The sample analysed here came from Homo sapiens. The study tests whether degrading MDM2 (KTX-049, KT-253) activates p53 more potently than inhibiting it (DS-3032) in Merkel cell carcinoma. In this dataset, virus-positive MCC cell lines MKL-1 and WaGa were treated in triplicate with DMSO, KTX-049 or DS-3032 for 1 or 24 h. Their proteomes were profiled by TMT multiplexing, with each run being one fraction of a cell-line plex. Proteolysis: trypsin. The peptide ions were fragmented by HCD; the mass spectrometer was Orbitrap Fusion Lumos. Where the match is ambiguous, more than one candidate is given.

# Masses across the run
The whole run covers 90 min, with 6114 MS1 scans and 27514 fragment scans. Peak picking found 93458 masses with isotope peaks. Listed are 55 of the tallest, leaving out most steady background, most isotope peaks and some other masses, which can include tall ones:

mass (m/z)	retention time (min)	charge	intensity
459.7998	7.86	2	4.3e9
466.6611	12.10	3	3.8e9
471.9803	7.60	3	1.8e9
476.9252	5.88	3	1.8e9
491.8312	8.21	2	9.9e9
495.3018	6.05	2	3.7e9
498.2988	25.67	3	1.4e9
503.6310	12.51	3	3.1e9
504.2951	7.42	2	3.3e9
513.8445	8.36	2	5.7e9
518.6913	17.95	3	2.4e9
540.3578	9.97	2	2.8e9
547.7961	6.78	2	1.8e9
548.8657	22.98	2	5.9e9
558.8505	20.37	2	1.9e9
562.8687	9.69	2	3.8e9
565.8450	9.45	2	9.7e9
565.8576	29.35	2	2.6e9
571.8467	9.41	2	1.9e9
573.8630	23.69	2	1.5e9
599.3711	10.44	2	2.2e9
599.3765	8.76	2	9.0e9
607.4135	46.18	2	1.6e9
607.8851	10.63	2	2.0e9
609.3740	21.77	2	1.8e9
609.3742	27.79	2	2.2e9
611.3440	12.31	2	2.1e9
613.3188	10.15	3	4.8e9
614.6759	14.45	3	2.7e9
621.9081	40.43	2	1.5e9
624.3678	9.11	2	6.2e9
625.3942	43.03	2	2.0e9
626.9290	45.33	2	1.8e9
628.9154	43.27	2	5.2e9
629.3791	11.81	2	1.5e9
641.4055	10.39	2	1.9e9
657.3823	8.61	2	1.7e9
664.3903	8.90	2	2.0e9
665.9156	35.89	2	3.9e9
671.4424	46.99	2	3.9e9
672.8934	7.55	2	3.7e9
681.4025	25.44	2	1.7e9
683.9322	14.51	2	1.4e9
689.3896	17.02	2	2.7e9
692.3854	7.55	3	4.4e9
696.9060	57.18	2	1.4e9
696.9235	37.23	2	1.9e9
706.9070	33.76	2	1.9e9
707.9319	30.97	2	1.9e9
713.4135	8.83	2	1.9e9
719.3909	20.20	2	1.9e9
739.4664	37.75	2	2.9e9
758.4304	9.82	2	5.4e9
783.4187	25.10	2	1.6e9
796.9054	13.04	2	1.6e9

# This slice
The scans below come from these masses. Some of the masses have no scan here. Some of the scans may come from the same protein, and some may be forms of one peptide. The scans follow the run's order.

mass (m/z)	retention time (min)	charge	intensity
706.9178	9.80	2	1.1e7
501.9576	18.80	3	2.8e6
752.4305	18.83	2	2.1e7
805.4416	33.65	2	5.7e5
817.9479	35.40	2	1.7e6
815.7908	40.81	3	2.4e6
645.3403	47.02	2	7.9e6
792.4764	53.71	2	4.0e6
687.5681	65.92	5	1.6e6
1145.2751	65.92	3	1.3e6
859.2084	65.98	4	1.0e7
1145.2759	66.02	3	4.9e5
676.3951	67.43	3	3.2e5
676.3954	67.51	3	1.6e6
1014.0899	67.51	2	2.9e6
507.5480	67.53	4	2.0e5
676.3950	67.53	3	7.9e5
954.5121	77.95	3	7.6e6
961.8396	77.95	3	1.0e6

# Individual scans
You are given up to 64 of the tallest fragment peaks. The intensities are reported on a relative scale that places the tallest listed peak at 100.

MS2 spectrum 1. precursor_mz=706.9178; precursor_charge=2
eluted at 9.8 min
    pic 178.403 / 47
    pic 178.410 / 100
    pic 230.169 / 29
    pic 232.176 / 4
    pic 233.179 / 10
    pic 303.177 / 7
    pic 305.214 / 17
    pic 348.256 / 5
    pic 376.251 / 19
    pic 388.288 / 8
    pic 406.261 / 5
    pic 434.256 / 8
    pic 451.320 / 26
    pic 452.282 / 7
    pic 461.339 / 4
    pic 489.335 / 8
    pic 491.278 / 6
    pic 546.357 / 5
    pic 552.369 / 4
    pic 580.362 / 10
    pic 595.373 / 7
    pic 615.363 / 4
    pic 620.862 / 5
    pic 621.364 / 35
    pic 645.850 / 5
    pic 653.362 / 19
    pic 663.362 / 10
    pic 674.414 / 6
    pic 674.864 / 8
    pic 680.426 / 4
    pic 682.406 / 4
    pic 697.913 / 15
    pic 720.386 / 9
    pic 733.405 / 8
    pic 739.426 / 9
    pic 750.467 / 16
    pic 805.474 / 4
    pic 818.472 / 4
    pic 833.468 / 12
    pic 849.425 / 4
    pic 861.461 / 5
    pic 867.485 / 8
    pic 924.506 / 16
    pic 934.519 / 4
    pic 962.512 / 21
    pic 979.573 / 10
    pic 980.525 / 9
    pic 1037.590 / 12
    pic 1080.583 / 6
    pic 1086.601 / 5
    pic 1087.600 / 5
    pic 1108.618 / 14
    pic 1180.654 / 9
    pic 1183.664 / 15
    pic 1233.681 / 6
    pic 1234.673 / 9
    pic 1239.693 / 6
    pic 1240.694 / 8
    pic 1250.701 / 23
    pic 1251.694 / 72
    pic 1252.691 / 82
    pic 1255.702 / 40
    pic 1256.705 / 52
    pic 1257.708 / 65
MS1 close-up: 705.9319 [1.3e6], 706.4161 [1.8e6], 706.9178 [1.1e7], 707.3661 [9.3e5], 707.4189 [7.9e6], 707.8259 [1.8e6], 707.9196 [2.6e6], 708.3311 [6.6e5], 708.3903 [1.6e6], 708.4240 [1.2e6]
Candidate peptides:
  [+304.2071]-ALGGAGSGSK[+304.2071]	0.90
From: Zinc finger SWIM domain-containing protein 8 (ZSWIM8, A7E2V4)
Explained peaks: intact tag 305.214, a1 348.256, b1 376.251, y1 451.320, a2 461.339, b2 489.335, b3 546.357, y3 595.373, b5 674.414, y4 682.406, precursor-H2O²⁺ 697.913, y5 739.426, b7 818.472, y7 867.485, y8 924.506, y9 1037.590

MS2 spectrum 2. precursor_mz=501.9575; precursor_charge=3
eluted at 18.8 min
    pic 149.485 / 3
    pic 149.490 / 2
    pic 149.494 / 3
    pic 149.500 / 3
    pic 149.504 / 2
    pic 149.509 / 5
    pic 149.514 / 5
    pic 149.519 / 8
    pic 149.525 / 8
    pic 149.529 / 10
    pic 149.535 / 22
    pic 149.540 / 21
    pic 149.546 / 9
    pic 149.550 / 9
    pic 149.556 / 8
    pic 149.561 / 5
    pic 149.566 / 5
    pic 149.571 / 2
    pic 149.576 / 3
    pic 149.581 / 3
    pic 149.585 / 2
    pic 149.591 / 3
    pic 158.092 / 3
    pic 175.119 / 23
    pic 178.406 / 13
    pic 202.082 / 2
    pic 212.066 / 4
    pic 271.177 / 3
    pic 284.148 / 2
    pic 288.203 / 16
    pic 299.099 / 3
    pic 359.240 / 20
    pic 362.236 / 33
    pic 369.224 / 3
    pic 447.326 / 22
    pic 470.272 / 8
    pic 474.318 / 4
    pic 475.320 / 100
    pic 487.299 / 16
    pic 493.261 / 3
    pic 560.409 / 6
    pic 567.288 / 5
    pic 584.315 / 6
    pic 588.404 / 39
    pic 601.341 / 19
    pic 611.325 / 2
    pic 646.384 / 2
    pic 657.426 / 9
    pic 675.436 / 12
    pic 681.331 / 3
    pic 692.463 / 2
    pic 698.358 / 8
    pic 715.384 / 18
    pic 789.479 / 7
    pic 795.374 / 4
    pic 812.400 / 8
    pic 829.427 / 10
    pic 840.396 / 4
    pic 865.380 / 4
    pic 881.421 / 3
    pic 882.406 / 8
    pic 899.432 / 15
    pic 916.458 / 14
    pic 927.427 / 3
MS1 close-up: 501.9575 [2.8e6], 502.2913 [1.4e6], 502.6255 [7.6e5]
Candidate peptides:
  [+304.2071]-GLLSNNNQALR	0.99
From: Ras GTPase-activating protein-binding protein 1 (G3BP1, Q13283)
Explained peaks: y1-NH3 158.092, y1 175.119, int. SN 202.082, y2-NH3 271.177, y2 288.203, y3 359.240, b1 362.236, a2 447.326, y4-NH3 470.272, b2 475.320, y4 487.299, a3 560.409, y5-NH3 584.315, b3 588.404, y5 601.341, b4-H2O 657.426, b4 675.436, y6-NH3 698.358, y6 715.384, b5 789.479, y7-NH3 812.400, y7 829.427, y8-NH3 899.432, y8 916.458

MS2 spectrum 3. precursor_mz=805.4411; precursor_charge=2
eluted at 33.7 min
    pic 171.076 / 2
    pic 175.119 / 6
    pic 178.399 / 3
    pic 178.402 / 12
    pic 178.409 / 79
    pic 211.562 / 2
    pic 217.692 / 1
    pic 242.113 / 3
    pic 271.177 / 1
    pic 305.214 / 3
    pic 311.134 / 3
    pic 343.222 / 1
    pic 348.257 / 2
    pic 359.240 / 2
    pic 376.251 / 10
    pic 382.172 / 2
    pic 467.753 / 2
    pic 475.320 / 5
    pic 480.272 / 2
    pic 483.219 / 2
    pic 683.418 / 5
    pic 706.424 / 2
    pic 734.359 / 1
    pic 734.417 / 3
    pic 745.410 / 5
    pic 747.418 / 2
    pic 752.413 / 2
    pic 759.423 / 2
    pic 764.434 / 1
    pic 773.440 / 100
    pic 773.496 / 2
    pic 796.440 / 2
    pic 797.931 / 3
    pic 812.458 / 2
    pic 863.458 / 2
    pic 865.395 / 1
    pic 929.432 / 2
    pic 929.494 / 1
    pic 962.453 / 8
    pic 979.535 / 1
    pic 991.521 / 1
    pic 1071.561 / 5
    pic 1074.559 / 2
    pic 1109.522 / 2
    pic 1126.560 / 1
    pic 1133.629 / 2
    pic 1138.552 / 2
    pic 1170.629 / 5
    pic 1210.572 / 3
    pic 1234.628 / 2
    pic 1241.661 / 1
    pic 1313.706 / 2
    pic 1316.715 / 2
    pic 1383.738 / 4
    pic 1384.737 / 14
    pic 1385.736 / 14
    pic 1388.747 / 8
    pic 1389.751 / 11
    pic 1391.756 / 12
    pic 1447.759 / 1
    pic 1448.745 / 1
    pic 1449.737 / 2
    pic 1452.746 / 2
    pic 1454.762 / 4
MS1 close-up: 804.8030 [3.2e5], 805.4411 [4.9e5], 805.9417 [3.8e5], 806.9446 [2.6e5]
Candidate peptides:
  [+304.2071]-AVC[+57.0215]VEAGM[+15.9949]IALR	0.90
From: 26S proteasome regulatory subunit 6A (PSMC3, P17980)
Explained peaks: y1 175.119, y2-NH3 271.177, intact tag 305.214, a1 348.257, y3 359.240, b1 376.251, b2 475.320, y7-CH4SO 683.418, a4 706.424, b4 734.417, y7 747.418, precursor-CH4SO²⁺ 773.440, precursor-H2O²⁺ 796.440, y8-CH4SO 812.458, b5 863.458, b7 991.521, y10-CH4SO 1071.561, b8-CH4SO 1074.559, b8 1138.552, y11-CH4SO 1170.629, y11 1234.628

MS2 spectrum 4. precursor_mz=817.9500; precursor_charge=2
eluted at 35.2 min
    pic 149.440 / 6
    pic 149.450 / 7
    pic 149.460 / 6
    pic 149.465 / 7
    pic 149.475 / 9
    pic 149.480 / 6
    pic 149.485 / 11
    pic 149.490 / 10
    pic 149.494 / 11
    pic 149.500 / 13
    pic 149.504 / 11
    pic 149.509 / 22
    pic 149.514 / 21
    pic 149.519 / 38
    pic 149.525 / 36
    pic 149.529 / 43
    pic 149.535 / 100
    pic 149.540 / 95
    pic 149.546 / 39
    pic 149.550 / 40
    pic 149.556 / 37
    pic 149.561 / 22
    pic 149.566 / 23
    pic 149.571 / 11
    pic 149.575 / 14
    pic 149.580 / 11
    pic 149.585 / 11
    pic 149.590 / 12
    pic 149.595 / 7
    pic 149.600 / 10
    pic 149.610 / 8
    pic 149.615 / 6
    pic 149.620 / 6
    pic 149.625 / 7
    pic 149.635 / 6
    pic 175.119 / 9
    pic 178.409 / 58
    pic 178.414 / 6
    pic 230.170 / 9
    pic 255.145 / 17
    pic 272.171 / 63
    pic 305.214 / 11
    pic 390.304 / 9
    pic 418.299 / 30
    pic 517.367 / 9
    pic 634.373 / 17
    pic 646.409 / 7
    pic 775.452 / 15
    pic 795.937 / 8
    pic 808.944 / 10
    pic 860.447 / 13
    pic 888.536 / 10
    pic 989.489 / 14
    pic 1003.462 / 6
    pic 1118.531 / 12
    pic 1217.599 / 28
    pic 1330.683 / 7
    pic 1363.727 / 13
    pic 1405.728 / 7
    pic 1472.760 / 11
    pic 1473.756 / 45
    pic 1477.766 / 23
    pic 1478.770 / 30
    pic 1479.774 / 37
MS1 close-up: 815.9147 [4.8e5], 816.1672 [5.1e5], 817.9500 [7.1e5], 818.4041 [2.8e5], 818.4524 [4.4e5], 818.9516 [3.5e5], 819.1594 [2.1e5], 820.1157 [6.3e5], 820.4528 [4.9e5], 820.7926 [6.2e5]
Candidate peptides:
  [+304.2071]-LVEELTTSGEPR	0.99
From: UV-stimulated scaffold protein A (UVSSA, Q2YD98)
Explained peaks: y1 175.119, y2-NH3 255.145, y2 272.171, intact tag 305.214, a1 390.304, b1 418.299, b2 517.367, b3 646.409, b4 775.452, precursor-H2O²⁺ 808.944, y8 860.447, b5 888.536, y9 989.489, y10 1118.531, y11 1217.599, b10 1363.727

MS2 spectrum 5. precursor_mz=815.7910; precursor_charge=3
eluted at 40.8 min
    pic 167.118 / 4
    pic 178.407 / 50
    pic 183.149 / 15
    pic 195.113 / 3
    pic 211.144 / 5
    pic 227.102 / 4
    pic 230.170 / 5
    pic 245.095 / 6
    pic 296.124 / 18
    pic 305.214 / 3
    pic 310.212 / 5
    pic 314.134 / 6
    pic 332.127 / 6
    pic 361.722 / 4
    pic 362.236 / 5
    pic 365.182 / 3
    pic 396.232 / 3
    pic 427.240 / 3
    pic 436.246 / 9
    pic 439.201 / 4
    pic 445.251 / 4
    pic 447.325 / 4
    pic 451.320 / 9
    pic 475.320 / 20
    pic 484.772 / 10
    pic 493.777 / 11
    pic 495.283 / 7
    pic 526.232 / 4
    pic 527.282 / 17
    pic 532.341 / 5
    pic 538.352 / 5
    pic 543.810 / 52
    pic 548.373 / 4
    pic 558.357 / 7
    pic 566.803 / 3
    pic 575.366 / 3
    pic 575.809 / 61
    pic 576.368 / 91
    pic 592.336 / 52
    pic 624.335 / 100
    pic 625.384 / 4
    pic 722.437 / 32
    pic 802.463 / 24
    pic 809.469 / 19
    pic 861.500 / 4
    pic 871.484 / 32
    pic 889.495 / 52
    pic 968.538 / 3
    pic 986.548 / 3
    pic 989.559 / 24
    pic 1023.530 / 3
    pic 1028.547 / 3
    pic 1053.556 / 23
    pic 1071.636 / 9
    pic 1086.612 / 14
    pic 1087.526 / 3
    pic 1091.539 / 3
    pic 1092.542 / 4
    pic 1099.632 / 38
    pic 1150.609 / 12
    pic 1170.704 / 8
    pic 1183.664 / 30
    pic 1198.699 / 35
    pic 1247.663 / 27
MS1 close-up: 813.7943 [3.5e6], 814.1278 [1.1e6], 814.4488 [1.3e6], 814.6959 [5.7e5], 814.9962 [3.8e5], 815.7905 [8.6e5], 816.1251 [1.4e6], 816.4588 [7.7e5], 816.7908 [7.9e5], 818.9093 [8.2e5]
Candidate peptides:
  [+304.2071]-GLTPESPIVPPPM[+15.9949]SPSSK[+304.2071]	0.98
From: Isoform 2B of Cytoplasmic dynein 1 intermediate chain 2 (DYNC1I2, Q13409-2)
Explained peaks: int. PP-CO 167.118, int. PI-CO 183.149, int. PP 195.113, int. PI 211.144, int. PE 227.102, int. PM[+15.9949] 245.095, int. PES-H2O 296.124, intact tag 305.214, int. PIV 310.212, int. PES 314.134, int. PM[+15.9949]S 332.127, y4²⁺ 361.722, b1 362.236, y5-H2O²⁺ 396.232, int. PPPM[+15.9949] 439.201, a2 447.325, y1 451.320, b2 475.320, y7-CH4SO²⁺ 495.283, int. PPPM[+15.9949]S 526.232, y7²⁺ 527.282, y2 538.352, y8-CH4SO²⁺ 543.810, a3 548.373, b3-H2O 558.357, y8-H2O²⁺ 566.803, y8²⁺ 575.809, b3 576.368, y9-CH4SO²⁺ 592.336, y9²⁺ 624.335, y3 625.384, y4 722.437, b5 802.463, y5 809.469, a6 861.500, b6-H2O 871.484, b6 889.495, b7-H2O 968.538, b7 986.548, y7-CH4SO 989.559, y7 1053.556, a8 1071.636, y8-CH4SO 1086.612, b8 1099.632, y8 1150.609, a9 1170.704, y9-CH4SO 1183.664, b9 1198.699, y9 1247.663

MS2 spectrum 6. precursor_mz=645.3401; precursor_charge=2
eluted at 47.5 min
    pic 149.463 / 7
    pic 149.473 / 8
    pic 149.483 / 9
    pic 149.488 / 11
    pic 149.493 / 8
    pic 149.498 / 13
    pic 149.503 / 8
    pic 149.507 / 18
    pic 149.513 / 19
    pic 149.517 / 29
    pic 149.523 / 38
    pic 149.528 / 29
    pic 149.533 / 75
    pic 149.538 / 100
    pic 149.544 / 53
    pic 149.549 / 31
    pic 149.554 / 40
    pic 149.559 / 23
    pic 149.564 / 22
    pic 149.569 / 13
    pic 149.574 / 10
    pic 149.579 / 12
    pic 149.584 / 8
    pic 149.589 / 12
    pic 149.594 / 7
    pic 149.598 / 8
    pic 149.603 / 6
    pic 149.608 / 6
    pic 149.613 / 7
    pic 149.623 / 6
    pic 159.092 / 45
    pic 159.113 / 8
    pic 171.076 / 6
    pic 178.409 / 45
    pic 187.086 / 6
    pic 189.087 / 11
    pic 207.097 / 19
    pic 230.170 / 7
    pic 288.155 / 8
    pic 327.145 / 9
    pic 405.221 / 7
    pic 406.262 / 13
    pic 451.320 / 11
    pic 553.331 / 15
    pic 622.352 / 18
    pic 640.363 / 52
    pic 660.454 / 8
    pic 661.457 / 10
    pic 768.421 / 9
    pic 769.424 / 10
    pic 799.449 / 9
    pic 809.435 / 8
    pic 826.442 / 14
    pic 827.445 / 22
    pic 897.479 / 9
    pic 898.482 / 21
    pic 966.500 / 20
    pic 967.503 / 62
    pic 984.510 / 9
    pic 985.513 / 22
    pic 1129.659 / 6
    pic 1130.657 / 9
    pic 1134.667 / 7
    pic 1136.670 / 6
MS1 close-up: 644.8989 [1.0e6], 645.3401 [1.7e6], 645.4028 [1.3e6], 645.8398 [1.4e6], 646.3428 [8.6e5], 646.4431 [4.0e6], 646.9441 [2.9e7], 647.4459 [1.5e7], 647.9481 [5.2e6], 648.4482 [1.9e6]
Candidate peptides:
  [+304.2071]-TFSWASVTS	0.99
From: Ras GTPase-activating protein-binding protein 1 (G3BP1, Q13283)
Explained peaks: imm W 159.092, y2-H2O 189.087, y2 207.097, y3-H2O 288.155, b1 406.262, b2 553.331, b3-H2O 622.352, b3 640.363, b4 826.442, b5 897.479, b6-H2O 966.500, b6 984.510

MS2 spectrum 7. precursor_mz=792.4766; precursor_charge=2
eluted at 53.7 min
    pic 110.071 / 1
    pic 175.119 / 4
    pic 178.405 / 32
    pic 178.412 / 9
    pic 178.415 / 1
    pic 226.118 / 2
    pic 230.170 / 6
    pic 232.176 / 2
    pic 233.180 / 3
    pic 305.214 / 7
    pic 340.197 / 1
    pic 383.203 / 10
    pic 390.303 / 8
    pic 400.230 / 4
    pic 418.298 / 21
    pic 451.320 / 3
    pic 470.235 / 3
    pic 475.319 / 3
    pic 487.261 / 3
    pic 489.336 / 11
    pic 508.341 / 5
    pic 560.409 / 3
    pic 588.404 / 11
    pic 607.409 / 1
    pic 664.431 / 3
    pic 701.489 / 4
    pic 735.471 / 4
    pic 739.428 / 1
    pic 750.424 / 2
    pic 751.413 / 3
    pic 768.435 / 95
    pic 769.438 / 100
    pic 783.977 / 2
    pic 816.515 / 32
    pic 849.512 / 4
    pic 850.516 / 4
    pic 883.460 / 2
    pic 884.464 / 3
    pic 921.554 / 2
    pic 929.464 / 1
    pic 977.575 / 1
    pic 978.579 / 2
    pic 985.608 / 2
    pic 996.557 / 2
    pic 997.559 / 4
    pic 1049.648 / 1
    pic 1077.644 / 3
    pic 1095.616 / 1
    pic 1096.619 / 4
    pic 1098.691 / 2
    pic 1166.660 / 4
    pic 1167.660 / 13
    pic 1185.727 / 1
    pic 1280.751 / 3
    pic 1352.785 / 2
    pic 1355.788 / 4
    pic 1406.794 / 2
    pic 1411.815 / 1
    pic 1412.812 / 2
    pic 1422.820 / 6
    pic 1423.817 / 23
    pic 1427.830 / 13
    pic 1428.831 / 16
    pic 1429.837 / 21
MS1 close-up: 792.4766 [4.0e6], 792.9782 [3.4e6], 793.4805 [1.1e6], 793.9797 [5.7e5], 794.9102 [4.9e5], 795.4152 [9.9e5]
Candidate peptides:
  [+304.2071]-LAVLDPALSPQR	0.99
From: Zinc finger SWIM domain-containing protein 8 (ZSWIM8, A7E2V4)
Explained peaks: y1 175.119, int. PQ 226.118, intact tag 305.214, y3-NH3 383.203, a1 390.303, y3 400.230, b1 418.298, y4-NH3 470.235, y4 487.261, b2 489.336, a3 560.409, b3 588.404, b4 701.489, y7-H2O 750.424, y7-NH3 751.413, y7 768.435, b5 816.515, y8 883.460, y10 1095.616, y11 1166.660

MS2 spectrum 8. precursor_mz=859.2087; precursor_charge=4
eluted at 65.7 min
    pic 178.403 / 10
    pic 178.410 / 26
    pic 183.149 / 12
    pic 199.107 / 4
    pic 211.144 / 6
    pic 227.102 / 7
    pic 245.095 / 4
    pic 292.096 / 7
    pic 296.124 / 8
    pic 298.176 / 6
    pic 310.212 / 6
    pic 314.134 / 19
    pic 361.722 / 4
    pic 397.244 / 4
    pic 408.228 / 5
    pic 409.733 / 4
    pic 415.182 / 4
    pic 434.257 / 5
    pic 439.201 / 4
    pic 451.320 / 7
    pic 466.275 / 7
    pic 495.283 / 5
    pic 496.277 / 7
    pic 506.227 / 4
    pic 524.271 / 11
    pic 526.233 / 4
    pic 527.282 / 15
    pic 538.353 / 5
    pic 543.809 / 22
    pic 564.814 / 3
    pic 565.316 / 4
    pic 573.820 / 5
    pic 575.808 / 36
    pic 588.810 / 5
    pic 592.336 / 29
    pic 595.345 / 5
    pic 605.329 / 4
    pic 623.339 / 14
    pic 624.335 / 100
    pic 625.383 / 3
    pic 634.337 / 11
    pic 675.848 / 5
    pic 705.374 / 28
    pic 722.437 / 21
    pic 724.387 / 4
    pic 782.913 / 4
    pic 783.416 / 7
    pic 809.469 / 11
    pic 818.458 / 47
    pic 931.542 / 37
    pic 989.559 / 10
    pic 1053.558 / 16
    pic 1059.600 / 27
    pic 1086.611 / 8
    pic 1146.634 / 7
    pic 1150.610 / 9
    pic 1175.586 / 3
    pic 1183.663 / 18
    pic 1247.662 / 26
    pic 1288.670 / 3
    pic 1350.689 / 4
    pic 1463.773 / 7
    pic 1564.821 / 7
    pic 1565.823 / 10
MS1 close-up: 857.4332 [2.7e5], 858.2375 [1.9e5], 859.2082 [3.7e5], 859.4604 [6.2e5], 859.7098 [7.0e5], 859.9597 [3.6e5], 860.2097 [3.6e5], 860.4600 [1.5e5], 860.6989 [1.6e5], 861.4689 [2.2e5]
Against scan 5, the neutral mass is about 988.45 Da heavier. Shared peaks include scan 5's y4²⁺, y5, y7, y7²⁺, y8, y8²⁺, y9 and y9²⁺. Shifted by that mass: that scan's b1 to 1350.689 (b10 here), b2 to 1463.773 (b11 here), b3 to 1564.821 (b12 here).
Candidate peptides:
  [+304.2071]-EAEALLQSM[+15.9949]GLTPESPIVPPPM[+15.9949]SPSSK[+304.2071]	0.99
From: Isoform 2B of Cytoplasmic dynein 1 intermediate chain 2 (DYNC1I2, Q13409-2)
Explained peaks: int. PI-CO 183.149, int. TP 199.107, int. PI 211.144, int. PE 227.102, int. PM[+15.9949] 245.095, int. SM[+15.9949]G 292.096, int. PES-H2O 296.124, int. SPI 298.176, int. PIV 310.212, int. PES 314.134, y4²⁺ 361.722, int. SPIV 397.244, int. TPES 415.182, b1 434.257, int. PPPM[+15.9949] 439.201, y1 451.320, y7-CH4SO²⁺ 495.283, int. PESPI 524.271, int. PPPM[+15.9949]S 526.233, y7²⁺ 527.282, y2 538.353, y8-CH4SO²⁺ 543.809, y8²⁺ 575.808, y9-CH4SO²⁺ 592.336, int. PESPIV 623.339, y9²⁺ 624.335, y3 625.383, b3 634.337, b4 705.374, y4 722.437, y5 809.469, b5 818.458, b6 931.542, y7-CH4SO 989.559, y7 1053.558, b7 1059.600, y8-CH4SO 1086.611, b8 1146.634, y8 1150.610, y9-CH4SO 1183.663, y9 1247.662, b10 1350.689, b11 1463.773, b12 1564.821, b12 isotope 1565.823

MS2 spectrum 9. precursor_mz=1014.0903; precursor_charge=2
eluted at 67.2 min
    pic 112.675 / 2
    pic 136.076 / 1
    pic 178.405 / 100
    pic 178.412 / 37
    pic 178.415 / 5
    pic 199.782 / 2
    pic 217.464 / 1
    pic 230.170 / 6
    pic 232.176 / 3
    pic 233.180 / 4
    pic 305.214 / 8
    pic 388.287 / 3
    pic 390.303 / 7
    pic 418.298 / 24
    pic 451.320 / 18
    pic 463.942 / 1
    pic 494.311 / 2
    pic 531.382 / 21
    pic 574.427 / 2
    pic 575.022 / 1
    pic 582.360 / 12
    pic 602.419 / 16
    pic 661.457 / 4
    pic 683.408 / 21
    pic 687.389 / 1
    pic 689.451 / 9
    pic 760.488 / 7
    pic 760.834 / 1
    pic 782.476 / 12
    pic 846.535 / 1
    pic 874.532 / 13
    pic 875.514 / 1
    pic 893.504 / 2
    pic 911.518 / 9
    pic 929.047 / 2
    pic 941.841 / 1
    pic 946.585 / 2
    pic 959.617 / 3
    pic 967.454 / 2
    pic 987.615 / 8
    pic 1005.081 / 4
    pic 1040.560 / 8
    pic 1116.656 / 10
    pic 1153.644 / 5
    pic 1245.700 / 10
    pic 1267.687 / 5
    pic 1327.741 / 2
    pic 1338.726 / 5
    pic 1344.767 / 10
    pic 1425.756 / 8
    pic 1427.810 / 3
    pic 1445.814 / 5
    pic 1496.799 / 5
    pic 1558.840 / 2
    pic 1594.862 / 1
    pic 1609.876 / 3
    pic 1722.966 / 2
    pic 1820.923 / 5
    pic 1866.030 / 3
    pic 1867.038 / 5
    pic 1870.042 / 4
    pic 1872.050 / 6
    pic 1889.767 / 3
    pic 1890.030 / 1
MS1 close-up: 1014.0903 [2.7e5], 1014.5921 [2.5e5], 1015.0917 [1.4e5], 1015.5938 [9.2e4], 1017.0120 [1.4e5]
Candidate peptides:
  [+304.2071]-LLASANLEEVTMK[+304.2071]	0.99
From: Protein DEK (DEK, P35659)
Explained peaks: intact tag 305.214, a1 390.303, b1 418.298, y1 451.320, b2 531.382, a3 574.427, y2 582.360, b3 602.419, a4 661.457, y3 683.408, b4 689.451, b5 760.488, y4 782.476, a6 846.535, b6 874.532, y5-H2O 893.504, y5 911.518, a7 959.617, b7 987.615, precursor-H2O²⁺ 1005.081, y6 1040.560, b8 1116.656, y7 1153.644, b9 1245.700, y8 1267.687, b10-NH3 1327.741, y9 1338.726, b10 1344.767, y10 1425.756, b11-H2O 1427.810, b11 1445.814, y11 1496.799, b12-H2O 1558.840, y12 1609.876

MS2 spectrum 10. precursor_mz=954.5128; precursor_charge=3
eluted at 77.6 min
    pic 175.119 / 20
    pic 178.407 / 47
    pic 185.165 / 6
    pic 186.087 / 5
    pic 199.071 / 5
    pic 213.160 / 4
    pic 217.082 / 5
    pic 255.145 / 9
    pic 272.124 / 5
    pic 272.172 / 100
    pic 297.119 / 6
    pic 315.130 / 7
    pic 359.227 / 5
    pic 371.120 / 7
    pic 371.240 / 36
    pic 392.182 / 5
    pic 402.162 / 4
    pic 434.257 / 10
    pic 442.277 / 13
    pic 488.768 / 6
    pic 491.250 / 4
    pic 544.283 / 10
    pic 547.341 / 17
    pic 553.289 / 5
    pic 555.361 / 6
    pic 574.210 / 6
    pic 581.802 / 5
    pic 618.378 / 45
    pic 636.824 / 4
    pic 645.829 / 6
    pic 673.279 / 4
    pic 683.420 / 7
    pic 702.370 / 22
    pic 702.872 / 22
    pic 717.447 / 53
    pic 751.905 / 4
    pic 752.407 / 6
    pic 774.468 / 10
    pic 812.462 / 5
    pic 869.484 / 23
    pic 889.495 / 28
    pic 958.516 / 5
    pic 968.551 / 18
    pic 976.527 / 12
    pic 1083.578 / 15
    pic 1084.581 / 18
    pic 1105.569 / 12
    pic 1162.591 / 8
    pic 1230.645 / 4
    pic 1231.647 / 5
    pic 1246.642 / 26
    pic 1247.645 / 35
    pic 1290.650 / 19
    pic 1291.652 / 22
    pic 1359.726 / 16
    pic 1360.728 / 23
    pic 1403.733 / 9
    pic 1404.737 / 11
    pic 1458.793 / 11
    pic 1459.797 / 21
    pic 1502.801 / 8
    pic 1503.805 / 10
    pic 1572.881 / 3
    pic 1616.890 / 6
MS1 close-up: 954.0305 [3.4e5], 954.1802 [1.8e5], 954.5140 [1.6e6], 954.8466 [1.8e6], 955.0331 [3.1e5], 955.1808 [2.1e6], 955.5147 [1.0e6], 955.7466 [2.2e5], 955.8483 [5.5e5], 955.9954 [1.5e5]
Candidate peptides:
  [+304.2071]-EIAVGDSEGQIVIYDVGEQIAVPR	0.99
From: Isoform 2B of Cytoplasmic dynein 1 intermediate chain 2 (DYNC1I2, Q13409-2) (or a close relative)
Explained peaks: y1 175.119, int. IV-CO 185.165, int. GQ 186.087, int. SE-H2O 199.071, int. IV 213.160, int. SE 217.082, y2-NH3 255.145, int. VGD 272.124, y2 272.172, int. EGQ-H2O 297.119, int. EGQ 315.130, y3 371.240, int. IYD 392.182, int. SEGQ 402.162, b1 434.257, y4 442.277, int. VIYD 491.250, b2 547.341, y5 555.361, b3 618.378, y6 683.420, b4 717.447, b5 774.468, y7 812.462, y8 869.484, b6 889.495, b7-H2O 958.516, y9 968.551, b7 976.527, y10 1083.578, y10 isotope 1084.581, b8 1105.569, b9 1162.591, y11 1246.642, y11 isotope 1247.645, b10 1290.650, b10 isotope 1291.652, y12 1359.726, y12 isotope 1360.728, b11 1403.733, b11 isotope 1404.737, y13 1458.793, b12 1502.801, b12 isotope 1503.805

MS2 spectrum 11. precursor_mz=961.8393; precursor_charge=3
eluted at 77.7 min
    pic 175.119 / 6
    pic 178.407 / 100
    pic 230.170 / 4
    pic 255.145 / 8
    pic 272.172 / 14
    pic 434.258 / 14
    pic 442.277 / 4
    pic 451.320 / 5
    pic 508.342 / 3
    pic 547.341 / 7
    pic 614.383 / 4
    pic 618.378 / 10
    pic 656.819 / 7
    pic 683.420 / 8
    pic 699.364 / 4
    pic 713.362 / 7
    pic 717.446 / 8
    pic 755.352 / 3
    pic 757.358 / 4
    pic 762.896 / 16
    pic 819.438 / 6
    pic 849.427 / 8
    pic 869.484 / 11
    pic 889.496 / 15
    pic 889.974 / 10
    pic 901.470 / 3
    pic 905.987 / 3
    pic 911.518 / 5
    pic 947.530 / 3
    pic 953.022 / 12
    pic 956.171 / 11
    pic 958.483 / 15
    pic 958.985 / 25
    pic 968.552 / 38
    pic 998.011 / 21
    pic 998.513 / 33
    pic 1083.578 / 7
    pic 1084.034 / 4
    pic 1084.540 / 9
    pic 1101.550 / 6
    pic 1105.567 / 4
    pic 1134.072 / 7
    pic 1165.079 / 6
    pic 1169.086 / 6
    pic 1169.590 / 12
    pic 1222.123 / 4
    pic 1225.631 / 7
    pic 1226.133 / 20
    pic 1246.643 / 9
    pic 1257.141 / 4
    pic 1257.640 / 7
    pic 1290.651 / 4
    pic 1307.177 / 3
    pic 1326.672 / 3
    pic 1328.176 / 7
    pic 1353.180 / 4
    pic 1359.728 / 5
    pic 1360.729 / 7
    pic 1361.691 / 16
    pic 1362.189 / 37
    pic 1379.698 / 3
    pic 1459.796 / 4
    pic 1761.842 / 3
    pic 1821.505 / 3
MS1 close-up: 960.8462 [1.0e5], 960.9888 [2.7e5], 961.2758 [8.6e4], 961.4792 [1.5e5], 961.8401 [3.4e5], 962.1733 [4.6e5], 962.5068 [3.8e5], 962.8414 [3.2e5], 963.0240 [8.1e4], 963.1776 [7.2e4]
Candidate peptides: none found

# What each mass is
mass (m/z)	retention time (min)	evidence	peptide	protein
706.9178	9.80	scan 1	[+304.2071]-ALGGAGSGSK[+304.2071]	ZSWIM8
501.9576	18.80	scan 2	[+304.2071]-GLLSNNNQALR	G3BP1
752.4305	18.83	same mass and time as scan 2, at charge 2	[+304.2071]-GLLSNNNQALR	G3BP1
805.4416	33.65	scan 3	[+304.2071]-AVC[+57.0215]VEAGM[+15.9949]IALR	PSMC3
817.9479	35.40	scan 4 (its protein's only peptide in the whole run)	[+304.2071]-LVEELTTSGEPR	UVSSA (rests on one peptide)
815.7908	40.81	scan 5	[+304.2071]-GLTPESPIVPPPM[+15.9949]SPSSK[+304.2071]	DYNC1I2
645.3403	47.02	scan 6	[+304.2071]-TFSWASVTS	G3BP1
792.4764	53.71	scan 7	[+304.2071]-LAVLDPALSPQR	ZSWIM8
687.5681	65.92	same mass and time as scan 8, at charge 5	[+304.2071]-EAEALLQSM[+15.9949]GLTPESPIVPPPM[+15.9949]SPSSK[+304.2071]	DYNC1I2
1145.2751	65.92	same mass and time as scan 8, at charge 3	[+304.2071]-EAEALLQSM[+15.9949]GLTPESPIVPPPM[+15.9949]SPSSK[+304.2071]	DYNC1I2
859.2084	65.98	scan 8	[+304.2071]-EAEALLQSM[+15.9949]GLTPESPIVPPPM[+15.9949]SPSSK[+304.2071]	DYNC1I2
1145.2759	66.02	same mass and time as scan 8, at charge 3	[+304.2071]-EAEALLQSM[+15.9949]GLTPESPIVPPPM[+15.9949]SPSSK[+304.2071]	DYNC1I2
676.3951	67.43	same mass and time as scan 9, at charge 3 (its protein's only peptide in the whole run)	[+304.2071]-LLASANLEEVTMK[+304.2071]	DEK (rests on one peptide)
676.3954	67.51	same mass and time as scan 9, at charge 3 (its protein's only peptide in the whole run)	[+304.2071]-LLASANLEEVTMK[+304.2071]	DEK (rests on one peptide)
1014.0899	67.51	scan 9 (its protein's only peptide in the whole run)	[+304.2071]-LLASANLEEVTMK[+304.2071]	DEK (rests on one peptide)
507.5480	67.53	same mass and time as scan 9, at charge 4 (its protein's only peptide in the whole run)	[+304.2071]-LLASANLEEVTMK[+304.2071]	DEK (rests on one peptide)
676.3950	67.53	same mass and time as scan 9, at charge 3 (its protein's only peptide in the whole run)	[+304.2071]-LLASANLEEVTMK[+304.2071]	DEK (rests on one peptide)
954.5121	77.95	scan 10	[+304.2071]-EIAVGDSEGQIVIYDVGEQIAVPR	DYNC1I2 (or a close relative)
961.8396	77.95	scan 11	no label	-

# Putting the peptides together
- Scans 1 and 7: 2 peptides of Zinc finger SWIM domain-containing protein 8 (ZSWIM8, A7E2V4). These scans cover residues 429-440 and 587-596 of its 1837 residues.
- Scans 2 and 6: 2 peptides of Ras GTPase-activating protein-binding protein 1 (G3BP1, Q13283). These scans cover residues 96-106 and 248-256 of its 466 residues.
- Scans 5, 8 and 10: 3 peptides of Isoform 2B of Cytoplasmic dynein 1 intermediate chain 2 (DYNC1I2, Q13409-2). These scans cover residues 59-85 and 578-601 of its 632 residues. 1 of the peptides could also come from a close relative.